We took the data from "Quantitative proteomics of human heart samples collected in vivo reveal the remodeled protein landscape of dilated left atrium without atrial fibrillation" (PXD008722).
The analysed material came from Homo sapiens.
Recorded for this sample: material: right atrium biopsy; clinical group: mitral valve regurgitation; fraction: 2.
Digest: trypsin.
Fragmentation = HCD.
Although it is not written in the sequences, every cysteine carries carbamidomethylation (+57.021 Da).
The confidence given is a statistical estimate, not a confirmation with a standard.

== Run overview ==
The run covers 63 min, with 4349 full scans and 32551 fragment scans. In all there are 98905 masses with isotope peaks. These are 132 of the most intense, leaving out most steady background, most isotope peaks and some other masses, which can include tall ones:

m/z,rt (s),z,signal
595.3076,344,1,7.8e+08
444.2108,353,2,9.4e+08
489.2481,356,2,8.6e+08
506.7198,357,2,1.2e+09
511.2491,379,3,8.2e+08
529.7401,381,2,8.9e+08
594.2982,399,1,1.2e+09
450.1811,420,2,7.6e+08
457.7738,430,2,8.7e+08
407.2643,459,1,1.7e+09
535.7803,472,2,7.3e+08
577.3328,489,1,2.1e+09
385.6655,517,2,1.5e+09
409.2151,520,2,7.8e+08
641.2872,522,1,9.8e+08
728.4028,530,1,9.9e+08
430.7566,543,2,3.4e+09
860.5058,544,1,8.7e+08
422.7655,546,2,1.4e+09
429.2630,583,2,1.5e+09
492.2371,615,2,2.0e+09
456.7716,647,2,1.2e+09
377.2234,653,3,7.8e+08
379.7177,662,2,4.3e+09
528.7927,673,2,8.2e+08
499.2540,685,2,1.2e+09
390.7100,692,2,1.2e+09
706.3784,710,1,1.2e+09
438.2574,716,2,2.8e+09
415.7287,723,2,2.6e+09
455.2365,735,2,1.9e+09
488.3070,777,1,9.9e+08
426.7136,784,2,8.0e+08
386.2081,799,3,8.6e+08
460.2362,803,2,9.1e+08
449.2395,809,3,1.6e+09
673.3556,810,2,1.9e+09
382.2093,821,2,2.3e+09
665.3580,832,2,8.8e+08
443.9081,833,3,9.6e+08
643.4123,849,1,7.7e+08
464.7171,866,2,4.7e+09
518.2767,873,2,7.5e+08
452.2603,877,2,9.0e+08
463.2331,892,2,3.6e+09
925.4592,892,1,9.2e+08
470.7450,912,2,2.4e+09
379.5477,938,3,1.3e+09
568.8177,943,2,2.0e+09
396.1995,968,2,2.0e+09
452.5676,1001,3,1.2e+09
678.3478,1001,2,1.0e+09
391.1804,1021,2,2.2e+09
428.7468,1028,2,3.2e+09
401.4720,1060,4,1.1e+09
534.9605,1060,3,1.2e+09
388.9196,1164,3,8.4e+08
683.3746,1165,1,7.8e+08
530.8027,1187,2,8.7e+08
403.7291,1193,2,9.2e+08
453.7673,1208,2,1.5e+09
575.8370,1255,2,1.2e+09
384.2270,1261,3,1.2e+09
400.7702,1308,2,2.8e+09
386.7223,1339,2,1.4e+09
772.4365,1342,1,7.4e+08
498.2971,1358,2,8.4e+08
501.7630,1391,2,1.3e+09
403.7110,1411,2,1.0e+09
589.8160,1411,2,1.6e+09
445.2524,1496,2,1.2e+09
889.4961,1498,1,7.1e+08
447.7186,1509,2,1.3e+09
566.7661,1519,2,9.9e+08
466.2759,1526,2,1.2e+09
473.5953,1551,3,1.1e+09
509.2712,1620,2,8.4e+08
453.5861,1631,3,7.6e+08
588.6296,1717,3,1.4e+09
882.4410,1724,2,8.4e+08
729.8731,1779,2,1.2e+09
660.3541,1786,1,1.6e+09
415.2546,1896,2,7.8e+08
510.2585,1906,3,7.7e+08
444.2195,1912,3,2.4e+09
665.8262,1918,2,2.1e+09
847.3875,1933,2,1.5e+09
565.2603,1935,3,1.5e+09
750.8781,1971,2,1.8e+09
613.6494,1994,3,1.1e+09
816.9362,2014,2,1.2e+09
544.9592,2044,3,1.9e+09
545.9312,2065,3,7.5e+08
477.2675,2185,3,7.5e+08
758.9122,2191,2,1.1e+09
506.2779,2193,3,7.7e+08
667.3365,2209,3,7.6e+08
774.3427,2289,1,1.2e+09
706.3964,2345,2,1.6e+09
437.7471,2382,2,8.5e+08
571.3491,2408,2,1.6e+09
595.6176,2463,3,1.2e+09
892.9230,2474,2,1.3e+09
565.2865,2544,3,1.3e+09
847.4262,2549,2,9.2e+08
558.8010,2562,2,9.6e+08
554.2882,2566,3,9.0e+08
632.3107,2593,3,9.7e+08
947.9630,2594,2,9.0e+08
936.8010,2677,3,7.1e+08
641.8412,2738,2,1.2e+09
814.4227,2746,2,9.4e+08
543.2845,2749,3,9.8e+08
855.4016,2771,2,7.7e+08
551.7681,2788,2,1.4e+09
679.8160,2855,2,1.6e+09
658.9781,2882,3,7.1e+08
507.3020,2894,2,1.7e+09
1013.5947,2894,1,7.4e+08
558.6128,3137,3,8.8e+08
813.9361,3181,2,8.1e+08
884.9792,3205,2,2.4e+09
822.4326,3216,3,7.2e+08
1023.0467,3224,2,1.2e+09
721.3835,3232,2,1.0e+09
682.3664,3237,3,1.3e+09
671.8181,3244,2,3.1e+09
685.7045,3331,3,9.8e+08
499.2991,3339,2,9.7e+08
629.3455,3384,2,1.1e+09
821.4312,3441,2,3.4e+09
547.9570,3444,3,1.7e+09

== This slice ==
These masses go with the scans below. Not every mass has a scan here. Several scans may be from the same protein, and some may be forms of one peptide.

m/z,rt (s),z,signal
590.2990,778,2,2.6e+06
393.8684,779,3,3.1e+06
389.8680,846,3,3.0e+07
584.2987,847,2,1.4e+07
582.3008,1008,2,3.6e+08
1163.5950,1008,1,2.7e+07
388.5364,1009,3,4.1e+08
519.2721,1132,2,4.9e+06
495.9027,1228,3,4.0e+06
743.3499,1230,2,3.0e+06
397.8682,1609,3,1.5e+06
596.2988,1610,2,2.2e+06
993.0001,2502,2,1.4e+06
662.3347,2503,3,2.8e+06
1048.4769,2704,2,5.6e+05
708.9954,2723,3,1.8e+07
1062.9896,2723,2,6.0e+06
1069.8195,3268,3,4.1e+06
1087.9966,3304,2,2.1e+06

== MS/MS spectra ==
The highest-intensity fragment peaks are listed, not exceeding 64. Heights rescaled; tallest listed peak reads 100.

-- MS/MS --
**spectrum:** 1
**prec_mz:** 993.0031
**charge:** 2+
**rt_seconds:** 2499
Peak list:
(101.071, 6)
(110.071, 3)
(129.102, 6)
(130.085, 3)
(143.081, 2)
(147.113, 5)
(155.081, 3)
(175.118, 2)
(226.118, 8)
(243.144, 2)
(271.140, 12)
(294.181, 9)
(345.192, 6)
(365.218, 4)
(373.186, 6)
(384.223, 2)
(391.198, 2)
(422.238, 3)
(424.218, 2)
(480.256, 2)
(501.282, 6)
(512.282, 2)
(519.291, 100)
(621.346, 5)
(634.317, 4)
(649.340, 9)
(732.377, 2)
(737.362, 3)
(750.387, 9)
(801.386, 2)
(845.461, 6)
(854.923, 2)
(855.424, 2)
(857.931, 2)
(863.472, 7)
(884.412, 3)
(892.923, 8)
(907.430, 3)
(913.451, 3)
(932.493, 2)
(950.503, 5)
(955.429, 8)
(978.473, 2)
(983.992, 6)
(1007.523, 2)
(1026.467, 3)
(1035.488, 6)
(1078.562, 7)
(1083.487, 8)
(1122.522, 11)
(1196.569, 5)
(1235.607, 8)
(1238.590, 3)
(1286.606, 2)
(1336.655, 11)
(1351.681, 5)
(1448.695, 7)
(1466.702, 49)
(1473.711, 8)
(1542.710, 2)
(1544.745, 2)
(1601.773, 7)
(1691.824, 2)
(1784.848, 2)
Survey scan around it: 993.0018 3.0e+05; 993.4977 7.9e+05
Match: AAQIGAHTLSGACLDPGAFK
Certainty: 99%
Alternatives: none
From: Electron transfer flavoprotein-ubiquinone oxidoreductase, mitochondrial (ETFDH, Q16134)
Ions assigned: 147.113 is y1, 294.181 is y2, 365.218 is y3, 422.238 is y4, 519.291 is y5, 634.317 is y6, 907.430 is y8, 978.473 is y9, 1035.488 is y10, 1122.522 is y11, 1235.607 is y12, 1336.655 is y13, 1473.711 is y14, 737.362 is y14²⁺, 1544.745 is y15, 1601.773 is y16, 801.386 is y16²⁺, 857.931 is y17²⁺, 143.081 is b2, 271.140 is b3, 384.223 is b4, 512.282 is b6, 649.340 is b7, 750.387 is b8, 863.472 is b9, 950.503 is b10, 1007.523 is b11, 1078.562 is b12, 1238.590 is b13, 1351.681 is b14, 1466.702 is b15, 1691.824 is b18, 129.102 is y1-H2O, 130.085 is y1-NH3, 913.451 is y18-NH3²⁺, 424.218 is b5-NH3, 732.377 is b8-H2O, 845.461 is b9-H2O, 932.493 is b10-H2O, 1448.695 is b15-H2O, 243.144 is a3, 621.346 is a7, 983.992 is p-H2O²⁺, 155.081 is internal PG, 226.118 is internal PGA, 373.186 is internal PGAF, 101.071 is imm Q, 110.071 is imm H

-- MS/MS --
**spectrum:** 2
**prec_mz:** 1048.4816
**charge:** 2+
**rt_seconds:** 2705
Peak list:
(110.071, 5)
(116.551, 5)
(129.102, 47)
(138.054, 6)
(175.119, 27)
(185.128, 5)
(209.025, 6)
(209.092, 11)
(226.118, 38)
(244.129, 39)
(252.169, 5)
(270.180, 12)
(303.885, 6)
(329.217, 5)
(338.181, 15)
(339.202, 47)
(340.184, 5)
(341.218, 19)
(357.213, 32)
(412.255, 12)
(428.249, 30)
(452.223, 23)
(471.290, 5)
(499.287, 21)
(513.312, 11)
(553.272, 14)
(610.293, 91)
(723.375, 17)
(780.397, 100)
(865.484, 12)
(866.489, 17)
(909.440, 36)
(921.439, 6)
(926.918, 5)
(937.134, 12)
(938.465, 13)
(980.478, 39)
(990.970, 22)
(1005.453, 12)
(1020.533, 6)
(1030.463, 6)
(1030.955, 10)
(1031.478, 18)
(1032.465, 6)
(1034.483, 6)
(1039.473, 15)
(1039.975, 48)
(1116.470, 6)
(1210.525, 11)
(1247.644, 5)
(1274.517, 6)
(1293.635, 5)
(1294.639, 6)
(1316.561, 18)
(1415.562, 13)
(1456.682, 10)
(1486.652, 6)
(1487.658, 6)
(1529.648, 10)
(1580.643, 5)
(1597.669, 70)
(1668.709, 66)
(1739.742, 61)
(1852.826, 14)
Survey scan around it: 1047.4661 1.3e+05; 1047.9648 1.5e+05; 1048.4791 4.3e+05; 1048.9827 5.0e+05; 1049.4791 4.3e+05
Match: none found

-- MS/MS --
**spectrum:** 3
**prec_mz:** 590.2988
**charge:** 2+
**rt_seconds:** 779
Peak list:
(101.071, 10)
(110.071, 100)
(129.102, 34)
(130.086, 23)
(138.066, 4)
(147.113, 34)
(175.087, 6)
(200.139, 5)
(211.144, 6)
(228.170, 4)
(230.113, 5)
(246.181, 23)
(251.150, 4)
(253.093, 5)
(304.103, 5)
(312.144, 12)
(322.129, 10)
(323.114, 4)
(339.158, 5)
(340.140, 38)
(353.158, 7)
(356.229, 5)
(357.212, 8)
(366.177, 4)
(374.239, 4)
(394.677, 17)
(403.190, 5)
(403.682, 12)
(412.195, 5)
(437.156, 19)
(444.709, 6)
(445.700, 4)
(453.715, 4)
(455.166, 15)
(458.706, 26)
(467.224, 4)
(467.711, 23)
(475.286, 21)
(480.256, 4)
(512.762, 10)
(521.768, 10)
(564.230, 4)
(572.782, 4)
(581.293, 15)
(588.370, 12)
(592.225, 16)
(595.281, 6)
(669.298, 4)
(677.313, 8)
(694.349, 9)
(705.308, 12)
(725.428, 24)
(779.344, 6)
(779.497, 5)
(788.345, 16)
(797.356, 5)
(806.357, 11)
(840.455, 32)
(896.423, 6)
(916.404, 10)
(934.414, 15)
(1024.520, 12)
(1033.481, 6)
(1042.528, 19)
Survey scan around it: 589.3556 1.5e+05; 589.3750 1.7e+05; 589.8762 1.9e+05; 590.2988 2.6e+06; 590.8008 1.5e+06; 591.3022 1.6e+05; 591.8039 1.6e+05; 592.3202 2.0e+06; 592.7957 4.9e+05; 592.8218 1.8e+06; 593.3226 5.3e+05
Match: HW[+15.9949]DHLTQVK
Certainty: 90%
Alternatives: none
From: Enoyl-CoA hydratase, mitochondrial (ECHS1, P30084)
Ions assigned: 147.113 is y1, 246.181 is y2, 374.239 is y3, 475.286 is y4, 588.370 is y5, 725.428 is y6, 840.455 is y7, 1042.528 is y8, 521.768 is y8²⁺, 340.140 is b2, 455.166 is b3, 592.225 is b4, 705.308 is b5, 353.158 is b5²⁺, 806.357 is b6, 403.682 is b6²⁺, 934.414 is b7, 467.711 is b7²⁺, 1033.481 is b8, 129.102 is y1-H2O, 130.086 is y1-NH3, 228.170 is y2-H2O, 356.229 is y3-H2O, 357.212 is y3-NH3, 1024.520 is y8-H2O, 512.762 is y8-H2O²⁺, 322.129 is b2-H2O, 437.156 is b3-H2O, 788.345 is b6-H2O, 394.677 is b6-H2O²⁺, 916.404 is b7-H2O, 458.706 is b7-H2O²⁺, 312.144 is a2, 564.230 is a4, 677.313 is a5, 581.293 is p-H2O²⁺, 230.113 is internal TQ, 251.150 is internal HL, 253.093 is internal DH, 366.177 is internal DHL, 467.224 is internal DHLT, 480.256 is internal HLTQ, 101.071 is imm Q, 110.071 is imm H

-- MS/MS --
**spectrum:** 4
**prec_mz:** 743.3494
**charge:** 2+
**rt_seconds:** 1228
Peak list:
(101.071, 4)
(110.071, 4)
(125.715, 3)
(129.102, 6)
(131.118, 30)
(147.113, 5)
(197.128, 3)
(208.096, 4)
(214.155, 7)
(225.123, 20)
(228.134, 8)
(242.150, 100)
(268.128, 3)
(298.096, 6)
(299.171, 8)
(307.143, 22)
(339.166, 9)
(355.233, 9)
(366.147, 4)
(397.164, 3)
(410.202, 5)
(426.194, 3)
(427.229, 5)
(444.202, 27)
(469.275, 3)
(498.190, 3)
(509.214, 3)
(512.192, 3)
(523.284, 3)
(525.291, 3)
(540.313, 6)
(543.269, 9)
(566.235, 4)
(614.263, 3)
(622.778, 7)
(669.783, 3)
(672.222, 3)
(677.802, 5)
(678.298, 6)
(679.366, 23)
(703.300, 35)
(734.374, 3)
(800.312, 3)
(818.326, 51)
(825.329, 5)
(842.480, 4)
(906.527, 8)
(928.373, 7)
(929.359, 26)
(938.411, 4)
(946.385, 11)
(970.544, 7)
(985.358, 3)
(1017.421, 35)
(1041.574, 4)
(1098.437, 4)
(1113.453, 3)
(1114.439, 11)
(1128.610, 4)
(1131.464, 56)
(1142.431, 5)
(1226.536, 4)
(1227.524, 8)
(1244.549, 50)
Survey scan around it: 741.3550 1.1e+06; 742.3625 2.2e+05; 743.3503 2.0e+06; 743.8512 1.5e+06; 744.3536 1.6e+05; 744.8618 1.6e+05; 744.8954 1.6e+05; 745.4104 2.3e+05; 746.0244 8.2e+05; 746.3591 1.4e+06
Match: LQINAQN[+0.9840]CVHCK
Certainty: 99%
Alternatives: none
From: Electron transfer flavoprotein-ubiquinone oxidoreductase, mitochondrial (ETFDH, Q16134)
Ions assigned: 147.113 is y1, 307.143 is y2, 444.202 is y3, 543.269 is y4, 703.300 is y5, 818.326 is y6, 946.385 is y7, 1017.421 is y8, 509.214 is y8²⁺, 1131.464 is y9, 566.235 is y9²⁺, 1244.549 is y10, 622.778 is y10²⁺, 242.150 is b2, 355.233 is b3, 469.275 is b4, 540.313 is b5, 129.102 is y1-H2O, 426.194 is y3-H2O, 929.359 is y7-NH3, 1114.439 is y9-NH3, 1227.524 is y10-NH3, 614.263 is y10-NH3²⁺, 678.298 is y11-NH3²⁺, 225.123 is b2-NH3, 523.284 is b5-NH3, 214.155 is a2, 228.134 is internal IN, 298.096 is internal HC, 299.171 is internal INA, 397.164 is internal CVH, 427.229 is internal QINA, 512.192 is internal N[+0.9840]CVH, 101.071 is imm Q, 110.071 is imm H

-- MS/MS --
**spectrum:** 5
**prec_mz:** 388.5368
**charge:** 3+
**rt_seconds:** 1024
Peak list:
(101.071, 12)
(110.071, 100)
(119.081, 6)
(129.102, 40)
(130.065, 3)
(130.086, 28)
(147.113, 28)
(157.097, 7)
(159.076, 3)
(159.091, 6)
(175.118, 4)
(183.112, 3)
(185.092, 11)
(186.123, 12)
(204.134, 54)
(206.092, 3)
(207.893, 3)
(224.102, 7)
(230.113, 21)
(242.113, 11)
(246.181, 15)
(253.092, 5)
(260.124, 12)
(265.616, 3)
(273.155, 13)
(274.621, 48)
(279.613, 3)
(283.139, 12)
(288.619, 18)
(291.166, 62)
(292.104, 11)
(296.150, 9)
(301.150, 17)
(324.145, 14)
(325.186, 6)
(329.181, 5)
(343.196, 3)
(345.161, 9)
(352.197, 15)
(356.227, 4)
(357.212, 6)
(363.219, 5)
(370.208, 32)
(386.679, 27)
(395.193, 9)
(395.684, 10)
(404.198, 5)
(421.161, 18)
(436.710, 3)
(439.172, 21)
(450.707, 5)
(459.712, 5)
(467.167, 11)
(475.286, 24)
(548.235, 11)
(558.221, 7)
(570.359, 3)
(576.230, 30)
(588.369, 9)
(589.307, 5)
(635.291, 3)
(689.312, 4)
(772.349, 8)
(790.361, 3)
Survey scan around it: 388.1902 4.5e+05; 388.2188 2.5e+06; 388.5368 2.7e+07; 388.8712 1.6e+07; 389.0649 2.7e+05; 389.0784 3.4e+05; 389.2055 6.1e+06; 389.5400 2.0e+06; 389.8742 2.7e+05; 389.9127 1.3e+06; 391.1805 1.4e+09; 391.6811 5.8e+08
Compared with scan 3, this peptide measures about 15.99 Da lighter. Recurring here: scan 3's y1, y2, y4 and y5. Moved by the same mass, divided by the ion's charge: scan 3's b2 to 324.145, b3 to 439.172, b4 to 576.230, b5 to 689.312, b5²⁺ to 345.161.
Match: HWDHLTQVK
Certainty: 99%
Alternatives: none
From: Enoyl-CoA hydratase, mitochondrial (ECHS1, P30084)
Ions assigned: 147.113 is y1, 246.181 is y2, 475.286 is y4, 588.369 is y5, 363.219 is y6²⁺, 324.145 is b2, 439.172 is b3, 576.230 is b4, 288.619 is b4²⁺, 689.312 is b5, 345.161 is b5²⁺, 790.361 is b6, 395.684 is b6²⁺, 459.712 is b7²⁺, 129.102 is y1-H2O, 130.086 is y1-NH3, 356.227 is y3-H2O, 357.212 is y3-NH3, 570.359 is y5-H2O, 421.161 is b3-H2O, 558.221 is b4-H2O, 279.613 is b4-H2O²⁺, 772.349 is b6-H2O, 386.679 is b6-H2O²⁺, 450.707 is b7-H2O²⁺, 296.150 is a2, 548.235 is a4, 230.113 is internal TQ, 253.092 is internal DH, 325.186 is internal LTQ-H2O, 329.181 is internal TQV, 343.196 is internal LTQ, 352.197 is internal HLT, 101.071 is imm Q, 110.071 is imm H, 159.091 is imm W

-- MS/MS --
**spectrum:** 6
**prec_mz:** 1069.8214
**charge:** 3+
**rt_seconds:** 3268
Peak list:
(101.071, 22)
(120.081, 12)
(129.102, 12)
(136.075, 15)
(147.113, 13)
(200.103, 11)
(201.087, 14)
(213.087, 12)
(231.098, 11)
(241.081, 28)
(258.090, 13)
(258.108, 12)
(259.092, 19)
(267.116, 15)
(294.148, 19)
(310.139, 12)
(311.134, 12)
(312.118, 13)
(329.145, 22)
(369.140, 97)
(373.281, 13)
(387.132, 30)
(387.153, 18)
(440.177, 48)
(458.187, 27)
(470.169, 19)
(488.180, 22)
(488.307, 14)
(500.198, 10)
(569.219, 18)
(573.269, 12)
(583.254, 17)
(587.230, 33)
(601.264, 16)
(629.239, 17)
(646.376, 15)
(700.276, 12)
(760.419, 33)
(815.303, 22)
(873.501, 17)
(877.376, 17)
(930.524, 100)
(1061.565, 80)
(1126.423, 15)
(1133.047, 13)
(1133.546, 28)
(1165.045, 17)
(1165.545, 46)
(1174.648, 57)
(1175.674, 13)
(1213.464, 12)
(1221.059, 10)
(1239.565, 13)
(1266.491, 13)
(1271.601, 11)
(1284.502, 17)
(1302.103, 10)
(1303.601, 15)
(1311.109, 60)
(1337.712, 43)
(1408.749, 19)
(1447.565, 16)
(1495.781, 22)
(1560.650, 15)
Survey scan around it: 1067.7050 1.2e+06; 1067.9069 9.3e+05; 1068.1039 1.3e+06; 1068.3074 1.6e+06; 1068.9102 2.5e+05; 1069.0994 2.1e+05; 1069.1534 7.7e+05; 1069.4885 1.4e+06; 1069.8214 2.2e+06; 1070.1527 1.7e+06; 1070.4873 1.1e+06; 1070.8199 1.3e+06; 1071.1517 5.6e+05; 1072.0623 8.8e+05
Match: no peptide assigned

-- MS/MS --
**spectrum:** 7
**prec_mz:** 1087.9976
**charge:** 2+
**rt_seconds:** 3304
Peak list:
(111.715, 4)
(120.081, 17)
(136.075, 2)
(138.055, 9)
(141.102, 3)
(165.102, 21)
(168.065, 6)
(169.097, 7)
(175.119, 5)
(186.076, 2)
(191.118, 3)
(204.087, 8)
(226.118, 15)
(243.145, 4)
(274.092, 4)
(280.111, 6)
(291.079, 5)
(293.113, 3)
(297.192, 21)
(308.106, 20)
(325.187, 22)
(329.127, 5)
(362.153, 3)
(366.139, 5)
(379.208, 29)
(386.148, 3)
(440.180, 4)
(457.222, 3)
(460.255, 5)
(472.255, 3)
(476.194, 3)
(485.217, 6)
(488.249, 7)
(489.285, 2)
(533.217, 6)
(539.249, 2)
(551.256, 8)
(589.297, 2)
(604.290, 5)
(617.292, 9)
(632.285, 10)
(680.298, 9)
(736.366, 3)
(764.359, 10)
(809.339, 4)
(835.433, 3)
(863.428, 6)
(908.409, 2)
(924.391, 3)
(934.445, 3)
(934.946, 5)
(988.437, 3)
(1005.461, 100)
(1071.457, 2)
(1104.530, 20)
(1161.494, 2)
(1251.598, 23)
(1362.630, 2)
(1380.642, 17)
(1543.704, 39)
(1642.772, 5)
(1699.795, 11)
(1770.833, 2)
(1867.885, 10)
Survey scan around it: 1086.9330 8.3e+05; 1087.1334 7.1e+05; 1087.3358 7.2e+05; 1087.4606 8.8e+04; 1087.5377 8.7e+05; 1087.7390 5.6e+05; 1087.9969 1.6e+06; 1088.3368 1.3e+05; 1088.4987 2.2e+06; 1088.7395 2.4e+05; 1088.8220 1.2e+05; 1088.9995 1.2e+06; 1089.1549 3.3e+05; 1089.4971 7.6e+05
Match: FCPAGVYEFVPVEQ[+0.9840]GDGFR
Certainty: 99%
Alternatives: none
From: Electron transfer flavoprotein-ubiquinone oxidoreductase, mitochondrial (ETFDH, Q16134)
Ions assigned: 175.119 is y1, 379.208 is y3, 551.256 is y5, 680.298 is y6, 809.339 is y7, 908.409 is y8, 1005.461 is y9, 1104.530 is y10, 1251.598 is y11, 1380.642 is y12, 1543.704 is y13, 1642.772 is y14, 1699.795 is y15, 1770.833 is y16, 1867.885 is y17, 934.445 is y17²⁺, 308.106 is b2, 476.194 is b4, 533.217 is b5, 632.285 is b6, 924.391 is b8, 1071.457 is b9, 988.437 is y9-NH3, 617.292 is y11-H2O²⁺, 1362.630 is y12-H2O, 280.111 is a2, 604.290 is a6, 141.102 is internal PA-CO, 169.097 is internal PA, 226.118 is internal PAG, 293.113 is internal YE, 325.187 is internal PAGV, 329.127 is internal CPA, 386.148 is internal CPAG, 440.180 is internal YEF, 488.249 is internal PAGVY, 539.249 is internal VYEF, 120.081 is imm F, 136.075 is imm Y, 934.946 is y17²⁺ iso1

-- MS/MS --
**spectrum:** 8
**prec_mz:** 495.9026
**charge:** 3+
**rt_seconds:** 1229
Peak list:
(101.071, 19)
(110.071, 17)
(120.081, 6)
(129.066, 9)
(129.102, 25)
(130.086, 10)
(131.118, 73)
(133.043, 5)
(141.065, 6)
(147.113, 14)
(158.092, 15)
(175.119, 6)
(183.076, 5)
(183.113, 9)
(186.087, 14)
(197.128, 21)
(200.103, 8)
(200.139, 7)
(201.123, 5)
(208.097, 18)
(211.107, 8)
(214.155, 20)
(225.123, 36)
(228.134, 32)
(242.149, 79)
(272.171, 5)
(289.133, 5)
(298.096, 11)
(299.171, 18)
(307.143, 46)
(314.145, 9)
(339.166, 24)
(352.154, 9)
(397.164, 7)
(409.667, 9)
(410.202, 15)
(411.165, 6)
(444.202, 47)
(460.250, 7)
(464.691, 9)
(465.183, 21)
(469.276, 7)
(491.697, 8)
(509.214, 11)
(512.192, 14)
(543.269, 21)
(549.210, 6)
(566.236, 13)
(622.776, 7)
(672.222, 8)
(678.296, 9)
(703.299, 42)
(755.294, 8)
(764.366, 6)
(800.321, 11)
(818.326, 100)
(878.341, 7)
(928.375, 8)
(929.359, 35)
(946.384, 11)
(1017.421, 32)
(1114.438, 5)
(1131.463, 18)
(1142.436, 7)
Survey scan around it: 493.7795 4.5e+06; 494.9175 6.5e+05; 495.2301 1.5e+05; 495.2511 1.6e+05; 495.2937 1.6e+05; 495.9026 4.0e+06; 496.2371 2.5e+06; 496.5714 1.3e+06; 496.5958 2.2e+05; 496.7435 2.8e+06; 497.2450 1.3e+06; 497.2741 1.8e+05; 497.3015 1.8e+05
The same neutral mass as scan 4, at another charge and at about the same time. Recurring here: that scan's y5, y6, y7, y8, y8²⁺, y9, y9²⁺ and y10²⁺.
Match: LQINAQN[+0.9840]CVHCK
Certainty: 99%
Alternatives: none
From: Electron transfer flavoprotein-ubiquinone oxidoreductase, mitochondrial (ETFDH, Q16134)
Ions assigned: 147.113 is y1, 307.143 is y2, 444.202 is y3, 543.269 is y4, 703.299 is y5, 352.154 is y5²⁺, 818.326 is y6, 409.667 is y6²⁺, 946.384 is y7, 1017.421 is y8, 509.214 is y8²⁺, 1131.463 is y9, 566.236 is y9²⁺, 622.776 is y10²⁺, 242.149 is b2, 469.276 is b4, 129.102 is y1-H2O, 130.086 is y1-NH3, 289.133 is y2-H2O, 929.359 is y7-NH3, 465.183 is y7-NH3²⁺, 1114.438 is y9-NH3, 678.296 is y11-NH3²⁺, 225.123 is b2-NH3, 214.155 is a2, 158.092 is internal NA-CO, 186.087 is internal NA, 200.103 is internal AQ, 200.139 is internal IN-CO, 228.134 is internal IN, 298.096 is internal HC, 299.171 is internal INA, 314.145 is internal NAQ, 397.164 is internal CVH, 512.192 is internal N[+0.9840]CVH, 101.071 is imm Q, 110.071 is imm H, 133.043 is imm C(cam)

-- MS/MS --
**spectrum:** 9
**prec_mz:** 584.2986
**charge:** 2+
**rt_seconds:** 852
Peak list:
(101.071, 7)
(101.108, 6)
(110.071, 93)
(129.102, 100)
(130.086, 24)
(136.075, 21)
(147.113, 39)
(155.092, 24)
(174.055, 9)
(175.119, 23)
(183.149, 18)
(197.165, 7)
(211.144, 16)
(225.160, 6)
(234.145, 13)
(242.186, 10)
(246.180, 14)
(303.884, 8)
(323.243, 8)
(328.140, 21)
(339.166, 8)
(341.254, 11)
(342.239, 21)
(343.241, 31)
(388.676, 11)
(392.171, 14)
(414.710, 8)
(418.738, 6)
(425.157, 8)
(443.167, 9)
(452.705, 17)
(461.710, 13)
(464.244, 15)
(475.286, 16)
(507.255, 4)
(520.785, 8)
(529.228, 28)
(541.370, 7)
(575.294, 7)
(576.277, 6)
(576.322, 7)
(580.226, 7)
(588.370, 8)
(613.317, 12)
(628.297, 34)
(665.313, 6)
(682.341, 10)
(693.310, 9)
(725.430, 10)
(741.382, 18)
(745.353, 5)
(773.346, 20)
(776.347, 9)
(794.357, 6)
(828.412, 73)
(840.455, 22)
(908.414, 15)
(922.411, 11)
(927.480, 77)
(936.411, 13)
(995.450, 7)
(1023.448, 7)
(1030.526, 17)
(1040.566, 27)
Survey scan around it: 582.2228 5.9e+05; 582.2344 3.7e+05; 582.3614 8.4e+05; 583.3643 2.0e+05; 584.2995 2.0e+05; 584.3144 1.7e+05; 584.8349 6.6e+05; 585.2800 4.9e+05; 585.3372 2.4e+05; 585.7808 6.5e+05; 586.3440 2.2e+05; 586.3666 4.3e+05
Relative to scan 5, this peptide measures about 3.99 Da heavier. Recurring here: that scan's y1, y2, y4 and y5. Shifted by that mass: scan 5's b2 to 328.140, b3 to 443.167, b4 to 580.226, b5 to 693.310, b6 to 794.357.
Match: HW[+3.9949]DHLTQVK
Certainty: 90%
Alternatives: none
From: Enoyl-CoA hydratase, mitochondrial (ECHS1, P30084)
Ions assigned: 147.113 is y1, 246.180 is y2, 475.286 is y4, 588.370 is y5, 725.430 is y6, 840.455 is y7, 1030.526 is y8, 328.140 is b2, 443.167 is b3, 580.226 is b4, 693.310 is b5, 794.357 is b6, 922.411 is b7, 461.710 is b7²⁺, 129.102 is y1-H2O, 130.086 is y1-NH3, 507.255 is y8-NH3²⁺, 425.157 is b3-H2O, 776.347 is b6-H2O, 388.676 is b6-H2O²⁺, 452.705 is b7-H2O²⁺, 665.313 is a5, 575.294 is p-H2O²⁺, 101.071 is imm Q, 101.108 is imm K, 110.071 is imm H

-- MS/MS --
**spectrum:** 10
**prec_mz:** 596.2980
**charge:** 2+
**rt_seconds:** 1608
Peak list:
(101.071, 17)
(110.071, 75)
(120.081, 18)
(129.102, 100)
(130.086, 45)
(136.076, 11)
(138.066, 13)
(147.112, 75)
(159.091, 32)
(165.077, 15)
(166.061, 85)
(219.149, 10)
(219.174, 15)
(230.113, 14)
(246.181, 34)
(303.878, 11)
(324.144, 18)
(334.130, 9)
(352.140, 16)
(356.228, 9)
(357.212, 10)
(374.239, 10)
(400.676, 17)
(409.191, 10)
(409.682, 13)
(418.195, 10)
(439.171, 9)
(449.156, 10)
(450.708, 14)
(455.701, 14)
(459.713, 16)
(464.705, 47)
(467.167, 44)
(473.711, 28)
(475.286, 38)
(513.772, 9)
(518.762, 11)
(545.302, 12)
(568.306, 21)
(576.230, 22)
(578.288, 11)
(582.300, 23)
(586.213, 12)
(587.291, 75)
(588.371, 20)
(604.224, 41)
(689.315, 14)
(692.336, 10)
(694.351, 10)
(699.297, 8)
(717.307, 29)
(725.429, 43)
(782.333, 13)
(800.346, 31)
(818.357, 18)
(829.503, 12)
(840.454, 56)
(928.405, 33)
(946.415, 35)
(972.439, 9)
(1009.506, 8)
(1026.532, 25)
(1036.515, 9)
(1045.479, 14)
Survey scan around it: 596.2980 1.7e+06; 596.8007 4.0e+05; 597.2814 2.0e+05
Relative to scan 5, this peptide measures about 27.99 Da heavier. The peaks in common include scan 5's y1, y2, y4 and y5. Moved by the same mass: that scan's b2 to 352.140, b3 to 467.167, b4 to 604.224, b5 to 717.307, b6 to 818.357.
Match: [+27.9949]-HWDHLTQVK
Certainty: 90%
Alternatives: none
From: Enoyl-CoA hydratase, mitochondrial (ECHS1, P30084)
Ions assigned: 147.112 is y1, 246.181 is y2, 374.239 is y3, 475.286 is y4, 588.371 is y5, 725.429 is y6, 840.454 is y7, 1026.532 is y8, 513.772 is y8²⁺, 166.061 is b1, 352.140 is b2, 467.167 is b3, 604.224 is b4, 717.307 is b5, 818.357 is b6, 409.682 is b6²⁺, 946.415 is b7, 473.711 is b7²⁺, 1045.479 is b8, 129.102 is y1-H2O, 130.086 is y1-NH3, 356.228 is y3-H2O, 357.212 is y3-NH3, 1009.506 is y8-NH3, 334.130 is b2-H2O, 449.156 is b3-H2O, 586.213 is b4-H2O, 699.297 is b5-H2O, 800.346 is b6-H2O, 400.676 is b6-H2O²⁺, 928.405 is b7-H2O, 464.705 is b7-H2O²⁺, 138.066 is a1, 324.144 is a2, 439.171 is a3, 576.230 is a4, 689.315 is a5, 587.291 is p-H2O²⁺, 230.113 is internal TQ, 101.071 is imm Q, 110.071 is imm H, 159.091 is imm W

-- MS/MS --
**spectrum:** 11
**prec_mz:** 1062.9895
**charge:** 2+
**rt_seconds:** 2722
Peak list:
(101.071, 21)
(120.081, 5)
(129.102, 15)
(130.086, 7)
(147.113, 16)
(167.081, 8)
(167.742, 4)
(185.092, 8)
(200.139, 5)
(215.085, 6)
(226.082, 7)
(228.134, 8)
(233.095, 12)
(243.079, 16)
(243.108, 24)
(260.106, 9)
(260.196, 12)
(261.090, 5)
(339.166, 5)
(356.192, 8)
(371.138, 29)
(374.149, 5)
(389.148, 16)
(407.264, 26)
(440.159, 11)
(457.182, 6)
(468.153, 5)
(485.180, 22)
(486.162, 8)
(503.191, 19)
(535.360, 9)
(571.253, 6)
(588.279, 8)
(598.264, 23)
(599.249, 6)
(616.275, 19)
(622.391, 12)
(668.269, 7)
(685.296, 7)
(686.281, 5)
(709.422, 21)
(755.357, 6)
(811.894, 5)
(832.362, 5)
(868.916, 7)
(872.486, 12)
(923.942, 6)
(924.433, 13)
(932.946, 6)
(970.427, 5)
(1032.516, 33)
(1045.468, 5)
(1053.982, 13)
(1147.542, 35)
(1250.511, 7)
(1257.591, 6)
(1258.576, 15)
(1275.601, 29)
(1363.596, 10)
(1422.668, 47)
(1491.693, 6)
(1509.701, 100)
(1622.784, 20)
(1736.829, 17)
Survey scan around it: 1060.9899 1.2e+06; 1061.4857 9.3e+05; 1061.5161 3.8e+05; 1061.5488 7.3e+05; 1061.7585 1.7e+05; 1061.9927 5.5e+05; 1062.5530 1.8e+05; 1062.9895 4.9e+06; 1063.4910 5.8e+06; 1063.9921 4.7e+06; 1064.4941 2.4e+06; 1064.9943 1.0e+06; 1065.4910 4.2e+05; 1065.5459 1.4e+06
Match: EMQNLSFQDCYSSKFLK
Certainty: 99%
Alternatives: none
From: Enoyl-CoA hydratase, mitochondrial (ECHS1, P30084)
Ions assigned: 147.113 is y1, 260.196 is y2, 407.264 is y3, 535.360 is y4, 622.391 is y5, 709.422 is y6, 872.486 is y7, 1032.516 is y8, 1147.542 is y9, 1275.601 is y10, 1422.668 is y11, 1509.701 is y12, 755.357 is y12²⁺, 1622.784 is y13, 811.894 is y13²⁺, 1736.829 is y14, 868.916 is y14²⁺, 932.946 is y15²⁺, 261.090 is b2, 389.148 is b3, 503.191 is b4, 616.275 is b5, 129.102 is y1-H2O, 130.086 is y1-NH3, 1257.591 is y10-H2O, 1258.576 is y10-NH3, 1491.693 is y12-H2O, 923.942 is y15-H2O²⁺, 924.433 is y15-NH3²⁺, 243.079 is b2-H2O, 371.138 is b3-H2O, 485.180 is b4-H2O, 486.162 is b4-NH3, 598.264 is b5-H2O, 599.249 is b5-NH3, 685.296 is b6-H2O, 686.281 is b6-NH3, 832.362 is b7-H2O, 233.095 is a2, 588.279 is a5, 1053.982 is p-H2O²⁺, 200.139 is internal NL-CO, 228.134 is internal NL, 243.108 is internal QN, 260.106 is internal MQ, 356.192 is internal QNL, 374.149 is internal MQN, 101.071 is imm Q, 120.081 is imm F

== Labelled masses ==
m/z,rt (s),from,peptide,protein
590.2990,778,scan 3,HW[+15.9949]DHLTQVK,ECHS1
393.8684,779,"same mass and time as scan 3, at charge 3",HW[+15.9949]DHLTQVK,ECHS1
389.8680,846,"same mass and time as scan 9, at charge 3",HW[+3.9949]DHLTQVK,ECHS1
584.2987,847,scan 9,HW[+3.9949]DHLTQVK,ECHS1
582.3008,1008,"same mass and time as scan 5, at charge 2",HWDHLTQVK,ECHS1
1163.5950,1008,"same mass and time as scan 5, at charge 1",HWDHLTQVK,ECHS1
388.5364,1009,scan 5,HWDHLTQVK,ECHS1
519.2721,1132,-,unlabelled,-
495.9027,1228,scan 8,LQINAQN[+0.9840]CVHCK,ETFDH
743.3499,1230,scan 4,LQINAQN[+0.9840]CVHCK,ETFDH
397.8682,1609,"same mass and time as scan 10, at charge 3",[+27.9949]-HWDHLTQVK,ECHS1
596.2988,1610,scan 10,[+27.9949]-HWDHLTQVK,ECHS1
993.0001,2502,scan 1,AAQIGAHTLSGACLDPGAFK,ETFDH
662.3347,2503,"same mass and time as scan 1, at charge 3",AAQIGAHTLSGACLDPGAFK,ETFDH
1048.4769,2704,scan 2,unlabelled,-
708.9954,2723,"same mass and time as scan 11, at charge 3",EMQNLSFQDCYSSKFLK,ECHS1
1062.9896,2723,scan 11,EMQNLSFQDCYSSKFLK,ECHS1
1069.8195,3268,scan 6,unlabelled,-
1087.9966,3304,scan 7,FCPAGVYEFVPVEQ[+0.9840]GDGFR,ETFDH

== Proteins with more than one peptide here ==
- Scans 1, 4, 7 and 8: 3 peptides of Electron transfer flavoprotein-ubiquinone oxidoreductase, mitochondrial (ETFDH, Q16134). These scans cover residues 106-125 and 560-590 of its 617 residues.
- Scans 3, 5, 9, 10 and 11: 2 peptides of Enoyl-CoA hydratase, mitochondrial (ECHS1, P30084). These scans cover residues 102-127 of its 290 residues.